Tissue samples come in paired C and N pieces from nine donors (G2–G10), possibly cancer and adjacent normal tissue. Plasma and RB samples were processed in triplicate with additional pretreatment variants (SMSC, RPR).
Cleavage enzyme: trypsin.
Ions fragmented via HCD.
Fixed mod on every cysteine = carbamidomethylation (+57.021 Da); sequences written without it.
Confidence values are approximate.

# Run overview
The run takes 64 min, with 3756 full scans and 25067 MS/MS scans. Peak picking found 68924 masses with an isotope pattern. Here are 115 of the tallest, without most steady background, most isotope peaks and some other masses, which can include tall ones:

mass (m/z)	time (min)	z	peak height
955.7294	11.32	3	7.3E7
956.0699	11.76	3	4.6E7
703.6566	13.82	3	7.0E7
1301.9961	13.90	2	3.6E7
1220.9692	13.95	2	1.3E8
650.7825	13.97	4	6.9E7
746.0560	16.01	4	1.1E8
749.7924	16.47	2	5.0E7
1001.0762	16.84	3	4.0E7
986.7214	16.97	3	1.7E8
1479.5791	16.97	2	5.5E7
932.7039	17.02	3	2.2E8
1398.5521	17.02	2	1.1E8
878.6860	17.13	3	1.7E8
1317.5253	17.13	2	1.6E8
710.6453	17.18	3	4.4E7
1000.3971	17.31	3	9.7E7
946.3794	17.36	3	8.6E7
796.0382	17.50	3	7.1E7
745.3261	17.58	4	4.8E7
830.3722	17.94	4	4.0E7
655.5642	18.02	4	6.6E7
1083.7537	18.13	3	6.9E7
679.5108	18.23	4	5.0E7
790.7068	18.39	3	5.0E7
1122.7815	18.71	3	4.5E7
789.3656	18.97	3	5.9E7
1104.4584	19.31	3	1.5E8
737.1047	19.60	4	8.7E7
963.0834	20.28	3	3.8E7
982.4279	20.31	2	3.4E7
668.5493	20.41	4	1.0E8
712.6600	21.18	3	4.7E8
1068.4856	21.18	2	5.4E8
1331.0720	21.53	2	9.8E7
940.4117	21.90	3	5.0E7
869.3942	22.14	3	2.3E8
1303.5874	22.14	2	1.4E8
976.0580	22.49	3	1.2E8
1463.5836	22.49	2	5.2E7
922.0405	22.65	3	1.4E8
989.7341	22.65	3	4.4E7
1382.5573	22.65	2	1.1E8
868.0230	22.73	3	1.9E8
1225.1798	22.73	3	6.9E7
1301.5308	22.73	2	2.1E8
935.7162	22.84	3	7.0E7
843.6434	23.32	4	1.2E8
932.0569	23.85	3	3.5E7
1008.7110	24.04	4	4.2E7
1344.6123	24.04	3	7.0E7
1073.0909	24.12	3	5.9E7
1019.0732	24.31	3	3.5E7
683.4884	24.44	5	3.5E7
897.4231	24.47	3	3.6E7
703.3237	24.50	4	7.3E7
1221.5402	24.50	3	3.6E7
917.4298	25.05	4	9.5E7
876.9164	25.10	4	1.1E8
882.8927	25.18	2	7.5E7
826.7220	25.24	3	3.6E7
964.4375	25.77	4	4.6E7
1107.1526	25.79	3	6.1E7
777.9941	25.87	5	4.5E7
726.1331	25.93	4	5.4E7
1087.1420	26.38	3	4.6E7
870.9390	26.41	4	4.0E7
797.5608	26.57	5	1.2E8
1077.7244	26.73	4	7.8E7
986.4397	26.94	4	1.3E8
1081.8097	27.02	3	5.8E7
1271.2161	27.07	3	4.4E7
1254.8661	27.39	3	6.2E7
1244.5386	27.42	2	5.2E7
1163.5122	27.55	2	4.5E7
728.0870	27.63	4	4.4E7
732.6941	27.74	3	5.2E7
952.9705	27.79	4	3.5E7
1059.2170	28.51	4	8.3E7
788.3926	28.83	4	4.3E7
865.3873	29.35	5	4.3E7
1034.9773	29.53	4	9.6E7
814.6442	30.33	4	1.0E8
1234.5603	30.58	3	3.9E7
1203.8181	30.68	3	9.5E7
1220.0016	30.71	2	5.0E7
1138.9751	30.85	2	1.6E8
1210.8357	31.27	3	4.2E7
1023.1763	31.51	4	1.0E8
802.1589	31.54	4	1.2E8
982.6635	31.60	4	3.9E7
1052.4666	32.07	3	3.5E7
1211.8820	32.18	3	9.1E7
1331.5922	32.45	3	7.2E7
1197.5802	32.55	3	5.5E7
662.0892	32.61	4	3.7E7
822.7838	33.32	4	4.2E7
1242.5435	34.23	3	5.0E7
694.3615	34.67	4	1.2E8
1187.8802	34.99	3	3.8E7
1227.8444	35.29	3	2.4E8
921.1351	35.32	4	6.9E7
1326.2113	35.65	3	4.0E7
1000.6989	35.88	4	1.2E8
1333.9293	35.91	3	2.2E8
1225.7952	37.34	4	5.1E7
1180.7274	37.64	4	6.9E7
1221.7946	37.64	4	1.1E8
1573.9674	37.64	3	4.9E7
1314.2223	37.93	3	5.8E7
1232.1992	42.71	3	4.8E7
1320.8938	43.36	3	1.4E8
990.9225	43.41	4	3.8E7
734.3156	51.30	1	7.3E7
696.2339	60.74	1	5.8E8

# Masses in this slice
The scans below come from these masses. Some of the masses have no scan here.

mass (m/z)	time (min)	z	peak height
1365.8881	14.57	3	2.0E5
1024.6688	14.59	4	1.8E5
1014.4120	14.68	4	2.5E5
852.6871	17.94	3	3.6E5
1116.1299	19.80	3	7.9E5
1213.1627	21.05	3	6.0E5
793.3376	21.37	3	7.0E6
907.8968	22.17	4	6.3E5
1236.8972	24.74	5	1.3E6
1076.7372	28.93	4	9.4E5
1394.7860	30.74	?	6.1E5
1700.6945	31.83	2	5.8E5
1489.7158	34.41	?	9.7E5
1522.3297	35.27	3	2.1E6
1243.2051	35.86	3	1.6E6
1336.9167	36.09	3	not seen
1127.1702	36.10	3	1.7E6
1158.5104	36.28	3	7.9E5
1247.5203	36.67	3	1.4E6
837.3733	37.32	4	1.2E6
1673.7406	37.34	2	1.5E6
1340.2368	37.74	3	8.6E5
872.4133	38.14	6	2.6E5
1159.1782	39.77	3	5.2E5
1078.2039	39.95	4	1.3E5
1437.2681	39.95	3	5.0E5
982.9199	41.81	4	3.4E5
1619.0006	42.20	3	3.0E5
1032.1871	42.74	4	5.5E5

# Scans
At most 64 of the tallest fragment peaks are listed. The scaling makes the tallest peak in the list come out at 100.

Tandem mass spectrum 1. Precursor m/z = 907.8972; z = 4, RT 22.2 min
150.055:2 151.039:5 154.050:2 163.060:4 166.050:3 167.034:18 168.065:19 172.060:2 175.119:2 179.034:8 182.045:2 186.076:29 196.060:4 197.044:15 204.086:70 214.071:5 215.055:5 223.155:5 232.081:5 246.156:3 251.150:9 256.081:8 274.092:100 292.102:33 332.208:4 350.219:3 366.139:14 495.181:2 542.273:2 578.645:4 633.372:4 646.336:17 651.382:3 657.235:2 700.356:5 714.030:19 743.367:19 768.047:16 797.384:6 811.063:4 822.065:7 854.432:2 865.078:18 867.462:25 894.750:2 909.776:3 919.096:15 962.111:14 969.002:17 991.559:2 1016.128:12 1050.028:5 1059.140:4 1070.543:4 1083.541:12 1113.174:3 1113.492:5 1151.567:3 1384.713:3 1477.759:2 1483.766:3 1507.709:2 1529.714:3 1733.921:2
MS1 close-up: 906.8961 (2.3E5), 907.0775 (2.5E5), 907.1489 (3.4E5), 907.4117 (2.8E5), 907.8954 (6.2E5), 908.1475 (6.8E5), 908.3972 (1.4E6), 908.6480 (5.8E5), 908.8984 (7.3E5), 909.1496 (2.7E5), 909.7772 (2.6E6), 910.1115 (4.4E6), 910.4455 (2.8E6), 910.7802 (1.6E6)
Peak labels: [(274.09, "NeuAc-H2O oxonium"), (204.09, "HexNAc oxonium"), (292.10, "NeuAc oxonium"), (186.08, "HexNAc-H2O oxonium"), (867.46, "Y0^2"), (743.37, "y7"), (168.07, "HexNAc-2H2O oxonium"), (969.00, "Y1^2"), (646.34, "Y1^3"), (366.14, "HexHexNAc oxonium"), (1083.54, "y10"), (251.15, "b2"), (223.16, "a2"), (633.37, "b6-H2O"), (578.65, "Y0^3"), (332.21, "b3-H2O"), (651.38, "b6"), (1483.77, "y14"), (246.16, "y2"), (1384.71, "y13"), (350.22, "b3"), (991.56, "b9"), (1733.92, "Y0"), (175.12, "y1"), (542.27, "y10^2"), (657.24, "HexHexNAcNeuAc oxonium")]
Candidate peptides: {"HLVTTVPKDPEAAEAR, carrying O-linked sugar of composition HexNAc2Hex2NeuAc4 (+1894.646 Da) at an undetermined site": 0.90}

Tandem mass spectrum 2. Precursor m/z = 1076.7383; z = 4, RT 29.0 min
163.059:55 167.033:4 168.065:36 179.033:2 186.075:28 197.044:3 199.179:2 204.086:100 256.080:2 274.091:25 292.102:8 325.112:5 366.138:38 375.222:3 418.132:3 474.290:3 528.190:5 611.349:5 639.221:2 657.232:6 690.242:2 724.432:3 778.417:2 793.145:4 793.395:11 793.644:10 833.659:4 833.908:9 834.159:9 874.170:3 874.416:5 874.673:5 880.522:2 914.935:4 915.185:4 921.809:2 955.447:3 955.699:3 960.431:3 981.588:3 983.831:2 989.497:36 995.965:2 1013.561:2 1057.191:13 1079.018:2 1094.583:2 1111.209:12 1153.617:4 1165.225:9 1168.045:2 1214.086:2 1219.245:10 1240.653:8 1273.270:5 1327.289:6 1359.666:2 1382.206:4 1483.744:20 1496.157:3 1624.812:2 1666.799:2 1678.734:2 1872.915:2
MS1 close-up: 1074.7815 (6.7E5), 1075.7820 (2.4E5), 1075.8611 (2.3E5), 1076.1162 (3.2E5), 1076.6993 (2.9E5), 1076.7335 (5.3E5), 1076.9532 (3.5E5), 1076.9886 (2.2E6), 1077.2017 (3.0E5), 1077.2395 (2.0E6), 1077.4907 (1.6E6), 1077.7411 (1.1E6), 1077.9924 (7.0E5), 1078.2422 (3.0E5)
Peak labels: [(204.09, "HexNAc oxonium"), (366.14, "HexHexNAc oxonium"), (989.50, "Y1^3"), (168.07, "HexNAc-2H2O oxonium"), (186.08, "HexNAc-H2O oxonium"), (1483.74, "Y1^2"), (1057.19, "Y2^3"), (1111.21, "Y3^3"), (793.40, "Y2^4 13C"), (1219.25, "Y5^3"), (793.64, "Y2^4 13C2"), (1165.23, "Y4^3"), (834.16, "Y3^4 13C2"), (833.91, "Y3^4 13C"), (1240.65, "y12"), (874.42, "Y4^4 13C"), (528.19, "Hex2HexNAc oxonium"), (611.35, "y5"), (874.67, "Y4^4 13C2"), (1382.21, "Y0^2"), (793.15, "Y2^4"), (1153.62, "y11"), (833.66, "Y3^4"), (724.43, "y6"), (874.17, "Y4^4"), (375.22, "y3"), (474.29, "y4"), (921.81, "Y0^3"), (1872.92, "y18"), (778.42, "b7"), (880.52, "y8"), (199.18, "a2")]
Candidate peptides: {"LLNATHQIGCQSSISGDTGVIHVVEK with an N-glycan of about 1541 Da, composition not settled": 0.90}

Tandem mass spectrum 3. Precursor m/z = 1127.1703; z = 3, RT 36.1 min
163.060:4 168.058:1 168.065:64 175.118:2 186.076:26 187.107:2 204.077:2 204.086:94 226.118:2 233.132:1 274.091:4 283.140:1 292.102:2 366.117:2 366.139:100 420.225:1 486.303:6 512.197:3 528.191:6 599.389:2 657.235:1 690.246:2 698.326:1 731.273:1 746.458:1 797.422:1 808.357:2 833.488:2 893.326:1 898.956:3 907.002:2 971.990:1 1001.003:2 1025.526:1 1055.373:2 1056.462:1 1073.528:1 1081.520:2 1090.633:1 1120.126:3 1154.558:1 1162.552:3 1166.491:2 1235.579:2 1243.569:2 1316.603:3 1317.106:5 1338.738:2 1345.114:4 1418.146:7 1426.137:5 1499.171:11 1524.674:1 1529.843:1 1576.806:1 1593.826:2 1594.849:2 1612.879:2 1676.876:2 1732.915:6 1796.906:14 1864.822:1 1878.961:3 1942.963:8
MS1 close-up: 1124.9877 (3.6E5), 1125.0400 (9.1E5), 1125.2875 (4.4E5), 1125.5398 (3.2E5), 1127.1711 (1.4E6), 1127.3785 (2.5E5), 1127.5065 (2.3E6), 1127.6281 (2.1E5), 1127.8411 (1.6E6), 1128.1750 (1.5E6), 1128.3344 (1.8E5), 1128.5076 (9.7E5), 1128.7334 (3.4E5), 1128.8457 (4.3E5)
Peak labels: [(366.14, "HexHexNAc oxonium"), (204.09, "HexNAc oxonium"), (168.07, "HexNAc-2H2O oxonium"), (186.08, "HexNAc-H2O oxonium"), (1796.91, "Y1"), (486.30, "y4"), (528.19, "Hex2HexNAc oxonium"), (898.96, "Y1^2"), (1162.55, "Y4^2"), (833.49, "y7"), (1243.57, "Y5^2"), (1081.52, "Y3^2"), (175.12, "y1"), (1593.83, "Y0"), (599.39, "y5"), (233.13, "a2"), (797.42, "Y0^2"), (1090.63, "y10"), (746.46, "y6")]
Candidate peptides: {"M[+15.9949]IENGSLSFLPTLR with an N-glycan of about 1785 Da, composition not settled, taking the precursor as the M+1 isotope peak": 0.90}

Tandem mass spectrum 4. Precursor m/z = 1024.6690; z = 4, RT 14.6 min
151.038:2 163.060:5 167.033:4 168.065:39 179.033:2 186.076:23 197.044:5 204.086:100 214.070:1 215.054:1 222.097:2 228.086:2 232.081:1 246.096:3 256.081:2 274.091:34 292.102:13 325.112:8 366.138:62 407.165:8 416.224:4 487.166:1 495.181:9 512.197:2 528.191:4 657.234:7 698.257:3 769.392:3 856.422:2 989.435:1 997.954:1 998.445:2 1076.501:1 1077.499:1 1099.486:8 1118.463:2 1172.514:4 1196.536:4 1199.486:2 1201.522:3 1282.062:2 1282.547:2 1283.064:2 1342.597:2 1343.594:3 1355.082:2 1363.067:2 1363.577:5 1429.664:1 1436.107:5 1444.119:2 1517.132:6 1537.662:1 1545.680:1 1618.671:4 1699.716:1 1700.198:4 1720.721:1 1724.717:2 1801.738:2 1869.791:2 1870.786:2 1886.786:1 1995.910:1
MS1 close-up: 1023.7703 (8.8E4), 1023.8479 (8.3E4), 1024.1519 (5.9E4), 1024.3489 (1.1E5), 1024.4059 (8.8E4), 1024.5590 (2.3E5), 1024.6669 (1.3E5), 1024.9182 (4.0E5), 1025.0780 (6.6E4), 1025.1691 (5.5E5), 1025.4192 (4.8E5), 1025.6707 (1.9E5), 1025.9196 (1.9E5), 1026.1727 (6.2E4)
Peak labels: [(204.09, "HexNAc oxonium"), (366.14, "HexHexNAc oxonium"), (168.07, "HexNAc-2H2O oxonium"), (274.09, "NeuAc-H2O oxonium"), (186.08, "HexNAc-H2O oxonium"), (292.10, "NeuAc oxonium"), (1099.49, "Y1^2"), (657.23, "HexHexNAcNeuAc oxonium"), (1363.58, "Y4^2 13C"), (528.19, "Hex2HexNAc oxonium"), (416.22, "y4"), (1172.51, "Y1+Fuc^2"), (769.39, "y7"), (1363.07, "Y4^2"), (512.20, "HexHexNAcFuc oxonium"), (856.42, "y8"), (1444.12, "Y5^2"), (1282.06, "Y3^2"), (1429.66, "y13"), (997.95, "Y0^2")]
Candidate peptides: {"AQHN[+2100.7615]DSEQTQSPQQPGSR": 0.90}

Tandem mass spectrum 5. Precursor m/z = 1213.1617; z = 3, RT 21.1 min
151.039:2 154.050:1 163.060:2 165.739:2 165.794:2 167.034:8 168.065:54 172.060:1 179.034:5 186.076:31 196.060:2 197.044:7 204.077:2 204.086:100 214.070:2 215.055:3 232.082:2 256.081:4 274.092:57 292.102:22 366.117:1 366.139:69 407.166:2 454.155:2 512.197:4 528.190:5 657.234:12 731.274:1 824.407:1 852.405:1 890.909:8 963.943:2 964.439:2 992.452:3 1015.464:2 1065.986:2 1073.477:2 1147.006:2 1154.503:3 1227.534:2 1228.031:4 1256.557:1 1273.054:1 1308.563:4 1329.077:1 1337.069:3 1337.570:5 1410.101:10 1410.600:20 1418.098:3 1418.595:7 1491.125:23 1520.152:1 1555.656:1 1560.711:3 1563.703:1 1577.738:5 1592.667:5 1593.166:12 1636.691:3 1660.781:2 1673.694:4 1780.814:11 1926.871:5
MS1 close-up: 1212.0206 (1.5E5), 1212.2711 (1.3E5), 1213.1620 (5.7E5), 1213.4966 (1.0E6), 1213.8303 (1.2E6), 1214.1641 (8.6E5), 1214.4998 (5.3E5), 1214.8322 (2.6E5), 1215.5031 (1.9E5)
Peak labels: -
Candidate peptides: unidentified

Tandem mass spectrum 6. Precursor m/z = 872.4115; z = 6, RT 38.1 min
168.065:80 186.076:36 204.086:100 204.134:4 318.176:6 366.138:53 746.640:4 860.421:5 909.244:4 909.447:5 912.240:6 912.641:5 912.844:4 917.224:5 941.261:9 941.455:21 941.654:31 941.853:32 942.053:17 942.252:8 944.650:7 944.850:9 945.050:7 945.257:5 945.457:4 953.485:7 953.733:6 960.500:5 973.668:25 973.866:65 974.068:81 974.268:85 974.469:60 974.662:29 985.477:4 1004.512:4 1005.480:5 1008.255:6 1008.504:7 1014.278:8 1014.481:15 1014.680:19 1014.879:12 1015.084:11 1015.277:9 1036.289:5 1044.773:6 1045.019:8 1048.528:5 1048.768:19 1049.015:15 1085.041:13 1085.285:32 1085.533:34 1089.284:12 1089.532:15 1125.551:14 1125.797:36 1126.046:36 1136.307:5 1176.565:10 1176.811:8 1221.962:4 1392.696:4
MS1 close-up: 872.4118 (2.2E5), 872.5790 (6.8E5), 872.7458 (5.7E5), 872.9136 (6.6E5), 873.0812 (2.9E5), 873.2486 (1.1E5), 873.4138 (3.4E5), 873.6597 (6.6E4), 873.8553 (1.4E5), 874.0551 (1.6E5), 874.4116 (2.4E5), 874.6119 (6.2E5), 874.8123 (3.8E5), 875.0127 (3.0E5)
Peak labels: -
Candidate peptides: not identified

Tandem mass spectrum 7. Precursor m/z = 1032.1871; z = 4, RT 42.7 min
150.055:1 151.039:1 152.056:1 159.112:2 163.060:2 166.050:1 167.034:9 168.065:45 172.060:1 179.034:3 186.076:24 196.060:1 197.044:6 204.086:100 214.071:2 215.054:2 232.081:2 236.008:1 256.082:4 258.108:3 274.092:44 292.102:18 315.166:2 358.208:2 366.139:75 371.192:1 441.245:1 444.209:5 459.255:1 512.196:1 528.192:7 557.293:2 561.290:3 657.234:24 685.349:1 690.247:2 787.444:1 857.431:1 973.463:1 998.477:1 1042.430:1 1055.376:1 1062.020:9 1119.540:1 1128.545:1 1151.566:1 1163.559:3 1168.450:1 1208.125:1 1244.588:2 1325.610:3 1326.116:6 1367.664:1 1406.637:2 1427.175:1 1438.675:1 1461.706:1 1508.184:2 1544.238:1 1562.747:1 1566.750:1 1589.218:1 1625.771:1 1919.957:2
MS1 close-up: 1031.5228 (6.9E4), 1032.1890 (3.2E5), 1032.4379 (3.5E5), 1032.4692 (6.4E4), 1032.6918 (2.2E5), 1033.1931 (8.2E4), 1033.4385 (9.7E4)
Peak labels: [(204.09, "HexNAc oxonium"), (366.14, "HexHexNAc oxonium"), (168.07, "HexNAc-2H2O oxonium"), (274.09, "NeuAc-H2O oxonium"), (657.23, "HexHexNAcNeuAc oxonium"), (186.08, "HexNAc-H2O oxonium"), (292.10, "NeuAc oxonium"), (1062.02, "Y1^2"), (528.19, "Hex2HexNAc oxonium"), (1326.12, "Y4^2 13C"), (444.21, "b4"), (1325.61, "Y4^2"), (258.11, "int QE"), (1163.56, "Y2^2"), (1244.59, "Y3^2"), (358.21, "y3"), (557.29, "b5"), (315.17, "b3"), (1919.96, "Y0"), (159.11, "a2"), (1406.64, "Y5^2"), (1461.71, "b12"), (857.43, "b8"), (685.35, "b6"), (1151.57, "b10"), (512.20, "HexHexNAcFuc oxonium"), (1562.75, "b13"), (371.19, "int QEI"), (459.26, "y4"), (441.25, "y4-H2O")]
Candidate peptides: {"SVQEIQATFFYFTPNK plus an N-glycan near 2206 Da; its composition is open": 0.90}

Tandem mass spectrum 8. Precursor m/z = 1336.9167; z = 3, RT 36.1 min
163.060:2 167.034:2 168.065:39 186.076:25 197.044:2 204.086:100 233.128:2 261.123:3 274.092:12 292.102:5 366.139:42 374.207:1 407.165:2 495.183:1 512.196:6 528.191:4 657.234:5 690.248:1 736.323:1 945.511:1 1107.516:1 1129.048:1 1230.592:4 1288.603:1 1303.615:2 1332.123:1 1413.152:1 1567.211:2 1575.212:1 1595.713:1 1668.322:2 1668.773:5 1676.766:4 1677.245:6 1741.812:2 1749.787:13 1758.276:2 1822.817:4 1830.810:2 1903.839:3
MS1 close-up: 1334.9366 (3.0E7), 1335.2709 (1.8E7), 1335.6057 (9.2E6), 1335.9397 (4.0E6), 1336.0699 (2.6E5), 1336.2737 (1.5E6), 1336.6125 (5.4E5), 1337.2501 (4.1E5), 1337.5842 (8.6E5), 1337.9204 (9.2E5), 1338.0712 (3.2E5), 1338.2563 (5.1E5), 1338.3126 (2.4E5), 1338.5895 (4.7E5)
Peak labels: -
Candidate peptides: unassigned

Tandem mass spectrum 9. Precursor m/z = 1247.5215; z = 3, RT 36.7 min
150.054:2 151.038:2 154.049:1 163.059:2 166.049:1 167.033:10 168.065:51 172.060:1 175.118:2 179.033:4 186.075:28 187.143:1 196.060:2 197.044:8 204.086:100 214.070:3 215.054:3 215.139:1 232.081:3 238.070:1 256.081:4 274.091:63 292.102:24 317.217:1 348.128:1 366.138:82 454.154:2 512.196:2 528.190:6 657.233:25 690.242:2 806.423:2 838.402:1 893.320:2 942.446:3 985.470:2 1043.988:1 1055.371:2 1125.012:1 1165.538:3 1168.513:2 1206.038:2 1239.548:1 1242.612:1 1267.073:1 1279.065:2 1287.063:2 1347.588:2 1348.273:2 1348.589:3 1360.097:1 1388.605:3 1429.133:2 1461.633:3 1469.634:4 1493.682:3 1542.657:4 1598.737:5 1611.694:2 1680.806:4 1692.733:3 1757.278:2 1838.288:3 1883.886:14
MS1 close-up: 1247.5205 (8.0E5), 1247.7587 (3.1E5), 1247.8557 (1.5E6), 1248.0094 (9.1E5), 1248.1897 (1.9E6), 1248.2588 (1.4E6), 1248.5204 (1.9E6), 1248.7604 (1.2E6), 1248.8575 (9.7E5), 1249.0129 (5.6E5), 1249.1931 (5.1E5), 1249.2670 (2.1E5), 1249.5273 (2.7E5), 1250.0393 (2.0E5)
Peak labels: [(204.09, "HexNAc oxonium"), (366.14, "HexHexNAc oxonium"), (274.09, "NeuAc-H2O oxonium"), (168.07, "HexNAc-2H2O oxonium"), (186.08, "HexNAc-H2O oxonium"), (657.23, "HexHexNAcNeuAc oxonium"), (292.10, "NeuAc oxonium"), (1883.89, "Y1"), (528.19, "Hex2HexNAc oxonium"), (1680.81, "Y0"), (942.45, "Y1^2"), (1206.04, "Y4^2"), (1287.06, "Y5^2"), (512.20, "HexHexNAcFuc oxonium"), (1168.51, "y10"), (806.42, "y7"), (1125.01, "Y3^2"), (1239.55, "y11"), (317.22, "y3"), (215.14, "b2"), (1043.99, "Y2^2"), (187.14, "a2")]
Candidate peptides: {"TLLN[+2059.7349]ASCDNMLMGIK": 0.90}

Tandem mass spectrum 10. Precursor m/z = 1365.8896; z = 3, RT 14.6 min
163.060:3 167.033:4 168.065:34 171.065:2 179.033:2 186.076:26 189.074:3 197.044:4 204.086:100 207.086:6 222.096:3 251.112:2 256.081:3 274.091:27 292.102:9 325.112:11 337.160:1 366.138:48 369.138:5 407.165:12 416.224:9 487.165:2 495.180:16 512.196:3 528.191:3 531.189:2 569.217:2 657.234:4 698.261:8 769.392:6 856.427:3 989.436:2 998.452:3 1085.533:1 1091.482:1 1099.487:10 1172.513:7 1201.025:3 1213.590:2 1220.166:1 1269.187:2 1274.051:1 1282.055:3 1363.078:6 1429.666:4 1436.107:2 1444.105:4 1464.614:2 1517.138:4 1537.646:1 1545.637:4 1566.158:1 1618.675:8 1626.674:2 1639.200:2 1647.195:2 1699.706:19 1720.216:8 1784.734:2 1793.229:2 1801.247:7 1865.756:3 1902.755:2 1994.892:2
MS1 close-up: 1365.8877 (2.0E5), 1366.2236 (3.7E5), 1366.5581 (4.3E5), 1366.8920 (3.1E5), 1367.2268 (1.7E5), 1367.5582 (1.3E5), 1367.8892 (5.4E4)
Peak labels: [(204.09, "HexNAc oxonium"), (366.14, "HexHexNAc oxonium"), (168.07, "HexNAc-2H2O oxonium"), (274.09, "NeuAc-H2O oxonium"), (186.08, "HexNAc-H2O oxonium"), (1099.49, "Y1^2"), (292.10, "NeuAc oxonium"), (416.22, "y4"), (1172.51, "Y1+Fuc^2"), (1363.08, "Y4^2"), (769.39, "y7"), (1429.67, "y13"), (657.23, "HexHexNAcNeuAc oxonium"), (1444.11, "Y5^2"), (1201.03, "Y2^2"), (512.20, "HexHexNAcFuc oxonium"), (528.19, "Hex2HexNAc oxonium"), (856.43, "y8"), (1282.06, "Y3^2"), (1994.89, "Y0"), (1213.59, "y11"), (1085.53, "y10"), (337.16, "b3"), (1274.05, "Y2+Fuc^2")]
Candidate peptides: {"AQHN[+2100.7615]DSEQTQSPQQPGSR": 0.90}

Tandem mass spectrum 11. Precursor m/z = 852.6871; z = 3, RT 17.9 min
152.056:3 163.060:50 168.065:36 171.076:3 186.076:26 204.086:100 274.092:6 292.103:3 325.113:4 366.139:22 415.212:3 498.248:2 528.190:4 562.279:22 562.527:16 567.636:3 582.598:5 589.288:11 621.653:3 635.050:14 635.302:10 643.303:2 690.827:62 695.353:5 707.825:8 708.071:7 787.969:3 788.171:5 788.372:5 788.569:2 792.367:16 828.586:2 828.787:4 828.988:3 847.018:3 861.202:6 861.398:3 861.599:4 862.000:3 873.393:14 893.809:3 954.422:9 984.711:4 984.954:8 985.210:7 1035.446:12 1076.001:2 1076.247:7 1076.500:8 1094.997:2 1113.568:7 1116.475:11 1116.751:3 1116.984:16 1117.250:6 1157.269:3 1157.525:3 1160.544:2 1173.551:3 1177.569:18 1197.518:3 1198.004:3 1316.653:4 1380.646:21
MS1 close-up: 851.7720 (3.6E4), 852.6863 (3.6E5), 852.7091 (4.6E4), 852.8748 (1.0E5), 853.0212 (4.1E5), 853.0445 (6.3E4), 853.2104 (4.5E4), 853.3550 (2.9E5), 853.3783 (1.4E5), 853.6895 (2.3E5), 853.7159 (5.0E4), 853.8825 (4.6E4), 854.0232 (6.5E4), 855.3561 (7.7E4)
Peak labels: -
Candidate peptides: unassigned

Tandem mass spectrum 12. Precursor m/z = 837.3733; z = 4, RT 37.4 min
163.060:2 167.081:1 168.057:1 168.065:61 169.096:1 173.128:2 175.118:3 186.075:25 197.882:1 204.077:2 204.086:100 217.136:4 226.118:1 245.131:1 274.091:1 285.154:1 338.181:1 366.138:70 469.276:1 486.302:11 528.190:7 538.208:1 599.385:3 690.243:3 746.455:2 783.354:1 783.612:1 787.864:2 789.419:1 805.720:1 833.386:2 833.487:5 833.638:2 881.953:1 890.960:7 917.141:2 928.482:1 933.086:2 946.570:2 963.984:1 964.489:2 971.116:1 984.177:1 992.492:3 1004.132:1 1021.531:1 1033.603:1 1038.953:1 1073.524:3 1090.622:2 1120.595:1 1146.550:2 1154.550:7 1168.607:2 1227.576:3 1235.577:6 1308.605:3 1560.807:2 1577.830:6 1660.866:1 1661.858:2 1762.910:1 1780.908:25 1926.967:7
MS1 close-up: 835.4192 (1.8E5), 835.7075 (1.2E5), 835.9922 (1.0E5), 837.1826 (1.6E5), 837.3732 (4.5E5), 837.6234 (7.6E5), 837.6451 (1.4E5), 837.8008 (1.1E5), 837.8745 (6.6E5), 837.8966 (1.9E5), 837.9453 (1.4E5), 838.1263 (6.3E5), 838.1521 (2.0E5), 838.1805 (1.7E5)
Peak labels: [(204.09, "HexNAc oxonium"), (366.14, "HexHexNAc oxonium"), (168.07, "HexNAc-2H2O oxonium"), (1780.91, "Y1"), (186.08, "HexNAc-H2O oxonium"), (486.30, "y4"), (1154.55, "Y4^2"), (890.96, "Y1^2"), (528.19, "Hex2HexNAc oxonium"), (1926.97, "Y1+Fuc"), (1235.58, "Y5^2"), (1577.83, "Y0"), (833.49, "y7"), (217.14, "a2"), (1073.52, "Y3^2"), (992.49, "Y2^2"), (175.12, "y1"), (599.39, "y5"), (746.46, "y6"), (1090.62, "y10"), (946.57, "y8"), (964.49, "Y1+Fuc^2 13C"), (789.42, "Y0^2"), (963.98, "Y1+Fuc^2"), (245.13, "b2"), (1033.60, "y9"), (469.28, "y4-NH3")]
Candidate peptides: {"MIEN[+1768.6395]GSLSFLPTLR": 0.90}

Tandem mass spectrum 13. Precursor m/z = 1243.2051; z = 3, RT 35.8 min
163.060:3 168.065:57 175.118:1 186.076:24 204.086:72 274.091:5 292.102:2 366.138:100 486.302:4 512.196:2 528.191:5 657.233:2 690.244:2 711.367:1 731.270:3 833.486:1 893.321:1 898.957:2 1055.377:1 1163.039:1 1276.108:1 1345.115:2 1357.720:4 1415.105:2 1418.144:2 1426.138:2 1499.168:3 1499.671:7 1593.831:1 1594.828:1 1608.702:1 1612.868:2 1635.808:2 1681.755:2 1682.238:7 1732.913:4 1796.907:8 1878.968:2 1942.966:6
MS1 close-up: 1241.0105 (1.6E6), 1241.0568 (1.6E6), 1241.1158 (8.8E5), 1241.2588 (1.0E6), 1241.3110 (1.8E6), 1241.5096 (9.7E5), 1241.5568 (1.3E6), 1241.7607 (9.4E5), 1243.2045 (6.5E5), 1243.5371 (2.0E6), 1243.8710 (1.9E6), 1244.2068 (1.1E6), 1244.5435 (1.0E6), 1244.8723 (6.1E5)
Peak labels: [(366.14, "HexHexNAc oxonium"), (204.09, "HexNAc oxonium"), (168.07, "HexNAc-2H2O oxonium"), (186.08, "HexNAc-H2O oxonium"), (1796.91, "Y1"), (1942.97, "Y1+Fuc"), (528.19, "Hex2HexNAc oxonium"), (486.30, "y4"), (512.20, "HexHexNAcFuc oxonium"), (898.96, "Y1^2"), (175.12, "y1"), (1594.83, "Y0 13C"), (1593.83, "Y0"), (833.49, "y7")]
Candidate peptides: {"M[+15.9949]IENGSLSFLPTLR plus an N-glycan near 2134 Da; its composition is open": 0.90}

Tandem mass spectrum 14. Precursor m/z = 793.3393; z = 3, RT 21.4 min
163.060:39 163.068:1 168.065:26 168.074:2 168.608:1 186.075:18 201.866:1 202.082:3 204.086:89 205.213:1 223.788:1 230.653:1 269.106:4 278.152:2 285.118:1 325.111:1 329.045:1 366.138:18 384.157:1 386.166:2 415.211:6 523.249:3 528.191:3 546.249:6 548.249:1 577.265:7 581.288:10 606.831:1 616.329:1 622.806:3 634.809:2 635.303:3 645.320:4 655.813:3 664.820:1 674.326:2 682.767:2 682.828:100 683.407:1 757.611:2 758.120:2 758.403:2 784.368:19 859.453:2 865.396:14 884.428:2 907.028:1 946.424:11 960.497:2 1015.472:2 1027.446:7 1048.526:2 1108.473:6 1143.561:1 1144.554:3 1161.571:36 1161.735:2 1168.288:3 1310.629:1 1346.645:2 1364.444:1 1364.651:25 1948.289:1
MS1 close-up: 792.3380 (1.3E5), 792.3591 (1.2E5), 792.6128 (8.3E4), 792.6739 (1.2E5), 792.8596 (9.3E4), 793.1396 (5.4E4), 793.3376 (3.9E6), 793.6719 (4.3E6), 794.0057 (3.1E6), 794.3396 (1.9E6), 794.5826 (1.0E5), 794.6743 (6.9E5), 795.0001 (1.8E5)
Peak labels: [(682.83, "Y1^2"), (204.09, "HexNAc oxonium"), (1161.57, "Y0"), (168.07, "HexNAc-2H2O oxonium"), (1364.65, "Y1"), (784.37, "Y2^2"), (366.14, "HexHexNAc oxonium"), (186.08, "HexNAc-H2O oxonium"), (865.40, "Y3^2"), (946.42, "Y4^2"), (581.29, "Y0^2"), (577.27, "Y3^3"), (1027.45, "Y5^2"), (415.21, "y3"), (546.25, "y4"), (645.32, "y5"), (269.11, "int MH"), (523.25, "Y2^3"), (528.19, "Hex2HexNAc oxonium"), (202.08, "b2"), (960.50, "y8"), (278.15, "y2"), (884.43, "b8"), (1015.47, "b9"), (859.45, "y7"), (386.17, "b4-H2O"), (758.40, "y6"), (616.33, "b6"), (285.12, "b3-H2O")]
Candidate peptides: {"N[+1216.4229]STTLVMHMK": 0.90}

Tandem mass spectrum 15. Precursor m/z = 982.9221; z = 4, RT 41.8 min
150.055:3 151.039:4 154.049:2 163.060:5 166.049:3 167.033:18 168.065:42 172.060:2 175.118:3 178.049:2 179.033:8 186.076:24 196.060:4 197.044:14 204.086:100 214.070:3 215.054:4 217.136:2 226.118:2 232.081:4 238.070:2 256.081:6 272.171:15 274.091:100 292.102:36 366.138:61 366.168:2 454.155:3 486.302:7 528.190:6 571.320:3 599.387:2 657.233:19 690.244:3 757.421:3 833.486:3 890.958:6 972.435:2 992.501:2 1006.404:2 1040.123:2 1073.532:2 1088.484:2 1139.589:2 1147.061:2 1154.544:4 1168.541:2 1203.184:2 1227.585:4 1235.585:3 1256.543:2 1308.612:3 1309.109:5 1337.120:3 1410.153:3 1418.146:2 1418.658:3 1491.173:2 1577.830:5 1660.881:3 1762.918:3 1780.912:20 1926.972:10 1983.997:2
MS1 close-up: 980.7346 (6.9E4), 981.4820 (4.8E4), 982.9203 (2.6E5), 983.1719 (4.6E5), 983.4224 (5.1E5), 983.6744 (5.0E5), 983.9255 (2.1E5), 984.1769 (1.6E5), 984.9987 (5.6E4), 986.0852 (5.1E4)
Peak labels: [(204.09, "HexNAc oxonium"), (274.09, "NeuAc-H2O oxonium"), (366.14, "HexHexNAc oxonium"), (168.07, "HexNAc-2H2O oxonium"), (292.10, "NeuAc oxonium"), (186.08, "HexNAc-H2O oxonium"), (1780.91, "Y1"), (657.23, "HexHexNAcNeuAc oxonium"), (1926.97, "Y1+Fuc"), (486.30, "y4"), (528.19, "Hex2HexNAc oxonium"), (890.96, "Y1^2"), (1577.83, "Y0"), (1154.54, "Y4^2"), (175.12, "y1"), (1235.59, "Y5^2"), (833.49, "y7"), (599.39, "y5"), (217.14, "a2"), (1073.53, "Y3^2"), (1984.00, "Y2"), (992.50, "Y2^2")]
Candidate peptides: {"MIEN[+2350.8304]GSLSFLPTLR": 0.90}

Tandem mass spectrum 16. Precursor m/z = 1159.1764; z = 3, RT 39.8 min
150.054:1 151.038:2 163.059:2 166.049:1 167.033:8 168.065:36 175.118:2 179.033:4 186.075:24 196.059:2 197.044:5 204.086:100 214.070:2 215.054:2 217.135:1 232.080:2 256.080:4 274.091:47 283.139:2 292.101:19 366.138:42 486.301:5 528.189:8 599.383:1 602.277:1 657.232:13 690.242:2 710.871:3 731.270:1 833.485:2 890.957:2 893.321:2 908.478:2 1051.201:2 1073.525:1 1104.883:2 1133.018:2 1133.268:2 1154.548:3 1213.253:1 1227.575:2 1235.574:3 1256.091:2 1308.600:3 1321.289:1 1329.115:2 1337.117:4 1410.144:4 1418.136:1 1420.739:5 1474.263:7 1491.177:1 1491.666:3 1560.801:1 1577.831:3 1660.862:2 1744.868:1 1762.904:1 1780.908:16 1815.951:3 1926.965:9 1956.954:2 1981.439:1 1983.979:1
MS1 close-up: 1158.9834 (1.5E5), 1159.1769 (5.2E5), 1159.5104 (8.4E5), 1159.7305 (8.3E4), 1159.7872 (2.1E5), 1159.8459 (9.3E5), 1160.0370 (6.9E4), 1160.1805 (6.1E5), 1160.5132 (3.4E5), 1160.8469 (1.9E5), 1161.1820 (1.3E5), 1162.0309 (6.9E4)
Peak labels: -
Candidate peptides: unidentified

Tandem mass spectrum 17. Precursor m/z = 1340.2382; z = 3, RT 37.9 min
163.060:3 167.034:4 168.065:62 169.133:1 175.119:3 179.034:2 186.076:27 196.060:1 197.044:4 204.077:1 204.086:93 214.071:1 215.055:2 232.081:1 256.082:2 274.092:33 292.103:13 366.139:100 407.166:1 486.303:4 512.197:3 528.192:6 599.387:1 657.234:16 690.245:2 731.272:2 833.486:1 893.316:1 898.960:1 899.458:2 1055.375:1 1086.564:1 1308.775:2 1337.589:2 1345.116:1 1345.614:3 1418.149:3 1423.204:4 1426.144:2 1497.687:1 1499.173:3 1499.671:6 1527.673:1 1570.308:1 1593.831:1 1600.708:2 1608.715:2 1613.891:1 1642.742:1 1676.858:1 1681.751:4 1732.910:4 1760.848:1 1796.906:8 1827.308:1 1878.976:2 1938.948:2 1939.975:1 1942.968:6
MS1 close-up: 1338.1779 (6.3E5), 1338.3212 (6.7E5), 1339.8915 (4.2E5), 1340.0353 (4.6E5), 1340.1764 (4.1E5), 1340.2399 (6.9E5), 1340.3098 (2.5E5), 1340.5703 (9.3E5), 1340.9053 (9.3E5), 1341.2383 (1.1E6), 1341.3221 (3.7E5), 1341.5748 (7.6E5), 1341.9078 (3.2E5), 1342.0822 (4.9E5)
Peak labels: [(366.14, "HexHexNAc oxonium"), (204.09, "HexNAc oxonium"), (168.07, "HexNAc-2H2O oxonium"), (274.09, "NeuAc-H2O oxonium"), (186.08, "HexNAc-H2O oxonium"), (657.23, "HexHexNAcNeuAc oxonium"), (292.10, "NeuAc oxonium"), (1796.91, "Y1"), (1942.97, "Y1+Fuc"), (528.19, "Hex2HexNAc oxonium"), (486.30, "y4"), (512.20, "HexHexNAcFuc oxonium"), (175.12, "y1"), (899.46, "Y1^2 13C"), (1593.83, "Y0"), (898.96, "Y1^2"), (599.39, "y5"), (833.49, "y7")]
Candidate peptides: {"M[+15.9949]IEN[+2424.8671]GSLSFLPTLR": 0.90}

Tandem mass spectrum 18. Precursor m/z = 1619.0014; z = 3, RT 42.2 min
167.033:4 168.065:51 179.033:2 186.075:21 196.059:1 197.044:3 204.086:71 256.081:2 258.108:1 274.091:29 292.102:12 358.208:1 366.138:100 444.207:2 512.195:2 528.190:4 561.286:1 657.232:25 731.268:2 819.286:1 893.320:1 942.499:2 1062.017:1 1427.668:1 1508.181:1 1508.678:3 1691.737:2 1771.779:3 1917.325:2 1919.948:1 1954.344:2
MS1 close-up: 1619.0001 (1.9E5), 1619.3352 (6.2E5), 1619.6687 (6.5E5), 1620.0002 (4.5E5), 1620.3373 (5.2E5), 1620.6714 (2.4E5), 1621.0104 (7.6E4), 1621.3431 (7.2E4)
Peak labels: -
Candidate peptides: unknown

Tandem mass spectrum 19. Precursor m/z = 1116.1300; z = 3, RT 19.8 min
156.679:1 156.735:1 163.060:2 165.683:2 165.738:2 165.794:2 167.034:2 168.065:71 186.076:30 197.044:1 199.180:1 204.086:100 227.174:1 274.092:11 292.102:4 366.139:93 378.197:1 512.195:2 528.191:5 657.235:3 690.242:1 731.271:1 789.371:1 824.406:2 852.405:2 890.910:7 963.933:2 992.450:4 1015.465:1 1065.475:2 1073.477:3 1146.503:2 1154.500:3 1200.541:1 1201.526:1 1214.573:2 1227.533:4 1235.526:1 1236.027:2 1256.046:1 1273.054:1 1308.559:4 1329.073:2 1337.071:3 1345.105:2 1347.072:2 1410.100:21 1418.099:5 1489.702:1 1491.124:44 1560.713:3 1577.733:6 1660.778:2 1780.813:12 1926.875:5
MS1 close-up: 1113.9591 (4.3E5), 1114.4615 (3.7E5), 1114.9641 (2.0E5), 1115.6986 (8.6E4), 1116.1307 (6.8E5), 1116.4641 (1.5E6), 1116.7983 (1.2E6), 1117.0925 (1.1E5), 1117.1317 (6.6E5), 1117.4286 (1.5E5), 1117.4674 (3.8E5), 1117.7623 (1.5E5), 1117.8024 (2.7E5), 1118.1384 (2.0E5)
Peak labels: [(204.09, "HexNAc oxonium"), (366.14, "HexHexNAc oxonium"), (168.07, "HexNAc-2H2O oxonium"), (186.08, "HexNAc-H2O oxonium"), (1780.81, "Y1"), (890.91, "Y1^2"), (1577.73, "Y0"), (528.19, "Hex2HexNAc oxonium"), (1926.88, "Y1+Fuc"), (992.45, "Y2^2"), (1154.50, "Y4^2"), (1073.48, "Y3^2"), (852.41, "b8"), (512.20, "HexHexNAcFuc oxonium"), (1236.03, "Y5^2 13C"), (963.93, "Y1+Fuc^2"), (824.41, "a8"), (1065.48, "Y2+Fuc^2"), (227.17, "b2"), (789.37, "Y0^2"), (1015.47, "b9"), (199.18, "a2"), (1235.53, "Y5^2"), (378.20, "y4"), (1200.54, "b11")]
Candidate peptides: {"ILMNEGGHYNASSGK, glycosylated (about 1769 Da of glycan, composition uncertain)": 0.90}

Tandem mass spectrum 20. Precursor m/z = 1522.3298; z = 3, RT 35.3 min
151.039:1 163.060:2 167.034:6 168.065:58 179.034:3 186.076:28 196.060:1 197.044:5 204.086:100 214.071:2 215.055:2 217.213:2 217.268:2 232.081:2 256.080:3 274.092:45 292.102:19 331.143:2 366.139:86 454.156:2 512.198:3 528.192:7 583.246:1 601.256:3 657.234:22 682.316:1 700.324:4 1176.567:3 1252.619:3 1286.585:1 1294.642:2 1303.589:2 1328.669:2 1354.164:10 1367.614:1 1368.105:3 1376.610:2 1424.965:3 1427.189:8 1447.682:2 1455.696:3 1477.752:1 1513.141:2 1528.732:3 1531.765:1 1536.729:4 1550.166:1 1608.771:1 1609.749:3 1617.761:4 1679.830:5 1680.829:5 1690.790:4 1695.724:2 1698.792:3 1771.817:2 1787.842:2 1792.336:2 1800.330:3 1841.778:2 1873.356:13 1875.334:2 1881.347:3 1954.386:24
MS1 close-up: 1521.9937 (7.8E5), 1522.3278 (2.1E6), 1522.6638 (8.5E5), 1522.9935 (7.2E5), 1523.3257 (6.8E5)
Peak labels: [(204.09, "HexNAc oxonium"), (366.14, "HexHexNAc oxonium"), (168.07, "HexNAc-2H2O oxonium"), (274.09, "NeuAc-H2O oxonium"), (186.08, "HexNAc-H2O oxonium"), (657.23, "HexHexNAcNeuAc oxonium"), (292.10, "NeuAc oxonium"), (1354.16, "Y1^2"), (1427.19, "Y1+Fuc^2"), (528.19, "Hex2HexNAc oxonium"), (1617.76, "Y4^2"), (1536.73, "Y3^2"), (700.32, "b7"), (1528.73, "Y2+Fuc^2"), (1455.70, "Y2^2"), (1252.62, "Y0^2"), (512.20, "HexHexNAcFuc oxonium"), (1698.79, "Y5^2"), (1176.57, "b11"), (601.26, "b6"), (1447.68, "b14"), (1328.67, "y12"), (1787.84, "b17"), (682.32, "b7-H2O"), (583.25, "b6-H2O")]
Candidate peptides: {"DGTQQAVPLEHPSSPWGLN[+2059.7349]LTEK at M+1": 0.90}

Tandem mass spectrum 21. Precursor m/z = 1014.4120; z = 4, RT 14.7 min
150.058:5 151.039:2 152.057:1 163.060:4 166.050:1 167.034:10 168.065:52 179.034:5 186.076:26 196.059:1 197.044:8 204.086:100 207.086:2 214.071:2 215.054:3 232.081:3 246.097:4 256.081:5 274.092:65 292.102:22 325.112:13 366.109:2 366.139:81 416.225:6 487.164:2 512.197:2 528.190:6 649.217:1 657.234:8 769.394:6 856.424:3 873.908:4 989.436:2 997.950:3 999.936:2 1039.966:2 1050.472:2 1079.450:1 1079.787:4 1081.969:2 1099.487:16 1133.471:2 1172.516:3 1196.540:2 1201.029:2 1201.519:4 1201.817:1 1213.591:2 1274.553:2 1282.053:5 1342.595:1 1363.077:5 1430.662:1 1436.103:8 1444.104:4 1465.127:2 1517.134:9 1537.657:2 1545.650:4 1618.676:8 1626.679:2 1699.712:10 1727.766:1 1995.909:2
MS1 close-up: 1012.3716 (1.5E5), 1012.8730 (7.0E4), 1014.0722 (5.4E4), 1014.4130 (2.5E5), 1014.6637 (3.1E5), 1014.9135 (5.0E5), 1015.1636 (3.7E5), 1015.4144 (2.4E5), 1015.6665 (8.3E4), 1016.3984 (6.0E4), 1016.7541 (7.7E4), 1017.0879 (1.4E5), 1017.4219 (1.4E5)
Peak labels: [(204.09, "HexNAc oxonium"), (366.14, "HexHexNAc oxonium"), (274.09, "NeuAc-H2O oxonium"), (168.07, "HexNAc-2H2O oxonium"), (186.08, "HexNAc-H2O oxonium"), (292.10, "NeuAc oxonium"), (1099.49, "Y1^2"), (657.23, "HexHexNAcNeuAc oxonium"), (416.23, "y4"), (528.19, "Hex2HexNAc oxonium"), (769.39, "y7"), (1363.08, "Y4^2"), (1282.05, "Y3^2"), (1444.10, "Y5^2"), (856.42, "y8"), (1172.52, "Y1+Fuc^2"), (997.95, "Y0^2"), (1201.03, "Y2^2"), (512.20, "HexHexNAcFuc oxonium"), (1213.59, "y11")]
Candidate peptides: {"AQHN[+2059.7349]DSEQTQSPQQPGSR": 0.90}

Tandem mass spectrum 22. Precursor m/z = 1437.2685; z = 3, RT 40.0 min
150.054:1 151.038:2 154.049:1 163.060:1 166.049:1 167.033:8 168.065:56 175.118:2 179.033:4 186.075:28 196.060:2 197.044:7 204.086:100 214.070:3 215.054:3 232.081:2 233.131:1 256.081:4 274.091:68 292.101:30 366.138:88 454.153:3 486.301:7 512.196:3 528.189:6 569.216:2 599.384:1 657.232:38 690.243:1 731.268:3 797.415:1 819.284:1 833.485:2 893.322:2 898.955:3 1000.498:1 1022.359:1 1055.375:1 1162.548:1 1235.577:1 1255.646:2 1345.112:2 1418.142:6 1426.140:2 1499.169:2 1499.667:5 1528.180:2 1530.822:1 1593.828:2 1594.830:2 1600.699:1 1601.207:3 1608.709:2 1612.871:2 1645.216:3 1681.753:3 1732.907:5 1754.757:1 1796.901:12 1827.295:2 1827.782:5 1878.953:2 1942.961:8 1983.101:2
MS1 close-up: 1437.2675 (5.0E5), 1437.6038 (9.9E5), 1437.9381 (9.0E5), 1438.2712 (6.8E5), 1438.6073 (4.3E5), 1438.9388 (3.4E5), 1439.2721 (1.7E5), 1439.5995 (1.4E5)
Peak labels: [(204.09, "HexNAc oxonium"), (366.14, "HexHexNAc oxonium"), (274.09, "NeuAc-H2O oxonium"), (168.07, "HexNAc-2H2O oxonium"), (657.23, "HexHexNAcNeuAc oxonium"), (292.10, "NeuAc oxonium"), (186.08, "HexNAc-H2O oxonium"), (1796.90, "Y1"), (1942.96, "Y1+Fuc"), (486.30, "y4"), (528.19, "Hex2HexNAc oxonium"), (512.20, "HexHexNAcFuc oxonium"), (898.96, "Y1^2"), (175.12, "y1"), (1594.83, "Y0 13C"), (833.49, "y7"), (1593.83, "Y0"), (599.38, "y5"), (233.13, "a2"), (1162.55, "Y4^2"), (797.42, "Y0^2"), (1000.50, "Y2^2")]
Candidate peptides: {"M[+15.9949]IEN[+2715.9626]GSLSFLPTLR": 0.90}

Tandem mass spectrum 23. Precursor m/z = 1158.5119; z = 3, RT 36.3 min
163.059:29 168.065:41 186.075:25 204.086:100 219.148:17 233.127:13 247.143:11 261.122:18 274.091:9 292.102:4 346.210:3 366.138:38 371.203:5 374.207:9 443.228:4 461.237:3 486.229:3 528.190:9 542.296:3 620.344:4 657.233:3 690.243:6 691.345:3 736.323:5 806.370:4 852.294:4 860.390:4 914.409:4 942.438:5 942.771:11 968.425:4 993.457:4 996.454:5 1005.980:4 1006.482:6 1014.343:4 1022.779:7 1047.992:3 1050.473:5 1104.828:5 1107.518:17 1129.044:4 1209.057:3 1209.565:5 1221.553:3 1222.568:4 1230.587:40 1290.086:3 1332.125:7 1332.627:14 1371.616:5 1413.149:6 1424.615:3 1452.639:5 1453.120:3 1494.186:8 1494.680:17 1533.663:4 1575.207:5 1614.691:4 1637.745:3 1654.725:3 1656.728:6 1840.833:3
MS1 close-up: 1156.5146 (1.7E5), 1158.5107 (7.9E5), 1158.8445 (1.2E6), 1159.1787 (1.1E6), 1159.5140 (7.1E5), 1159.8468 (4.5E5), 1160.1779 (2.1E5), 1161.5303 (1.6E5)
Peak labels: [(204.09, "HexNAc oxonium"), (168.07, "HexNAc-2H2O oxonium"), (1230.59, "Y1^2"), (366.14, "HexHexNAc oxonium"), (186.08, "HexNAc-H2O oxonium"), (261.12, "int PY"), (219.15, "a2"), (1107.52, "y10"), (1494.68, "Y4^2 13C"), (1332.63, "Y2^2 13C"), (233.13, "int PY-CO"), (942.77, "Y3^3 13C"), (247.14, "b2"), (528.19, "Hex2HexNAc oxonium"), (374.21, "int PYI"), (1494.19, "Y4^2"), (1332.13, "Y2^2"), (1006.48, "y18^2 13C"), (1413.15, "Y3^2"), (371.20, "y3"), (996.45, "Y4^3"), (942.44, "Y3^3"), (736.32, "y6"), (1050.47, "Y5^3"), (1575.21, "Y5^2"), (993.46, "y9"), (1005.98, "y18^2"), (1129.04, "Y0^2"), (620.34, "b5"), (486.23, "y4"), (1637.75, "y15"), (461.24, "int PYIS"), (691.35, "int PYISVM"), (1221.55, "y11")]
Candidate peptides: {"VFPYISVMVNNGSLSYDHSK, glycosylated (about 1216 Da of glycan, composition uncertain)": 0.90}

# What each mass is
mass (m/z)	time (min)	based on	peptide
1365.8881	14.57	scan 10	AQHN[+2100.7615]DSEQTQSPQQPGSR
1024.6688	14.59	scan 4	AQHN[+2100.7615]DSEQTQSPQQPGSR
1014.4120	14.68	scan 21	AQHN[+2059.7349]DSEQTQSPQQPGSR
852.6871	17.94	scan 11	unlabelled
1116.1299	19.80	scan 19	ILMNEGGHYNASSGK, glycosylated (about 1769 Da of glycan, composition uncertain)
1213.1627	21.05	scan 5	unlabelled
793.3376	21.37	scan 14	N[+1216.4229]STTLVMHMK
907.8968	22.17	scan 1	HLVTTVPKDPEAAEAR, carrying O-linked sugar of composition HexNAc2Hex2NeuAc4 (+1894.646 Da) at an undetermined site
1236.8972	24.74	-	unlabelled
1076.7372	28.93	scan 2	LLNATHQIGCQSSISGDTGVIHVVEK, glycosylated (about 1541 Da of glycan, composition uncertain)
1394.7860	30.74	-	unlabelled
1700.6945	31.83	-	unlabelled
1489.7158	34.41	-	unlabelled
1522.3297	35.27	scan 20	DGTQQAVPLEHPSSPWGLN[+2059.7349]LTEK at M+1
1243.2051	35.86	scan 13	M[+15.9949]IENGSLSFLPTLR, glycosylated (about 2134 Da of glycan, composition uncertain)
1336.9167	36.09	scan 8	unlabelled
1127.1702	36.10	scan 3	M[+15.9949]IENGSLSFLPTLR, glycosylated (about 1785 Da of glycan, composition uncertain), taking the precursor as the M+1 isotope peak
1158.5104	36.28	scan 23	VFPYISVMVNNGSLSYDHSK with an N-glycan of about 1216 Da, composition not settled
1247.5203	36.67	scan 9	TLLN[+2059.7349]ASCDNMLMGIK
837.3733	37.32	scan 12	MIEN[+1768.6395]GSLSFLPTLR
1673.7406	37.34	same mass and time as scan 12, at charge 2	MIEN[+1768.6395]GSLSFLPTLR
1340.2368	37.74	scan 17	M[+15.9949]IEN[+2424.8671]GSLSFLPTLR
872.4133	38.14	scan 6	unlabelled
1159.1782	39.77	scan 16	unlabelled
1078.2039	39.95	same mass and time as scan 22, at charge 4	M[+15.9949]IEN[+2715.9626]GSLSFLPTLR
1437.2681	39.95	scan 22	M[+15.9949]IEN[+2715.9626]GSLSFLPTLR
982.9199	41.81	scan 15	MIEN[+2350.8304]GSLSFLPTLR
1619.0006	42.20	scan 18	unlabelled
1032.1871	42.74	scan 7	SVQEIQATFFYFTPNK, glycosylated (about 2206 Da of glycan, composition uncertain)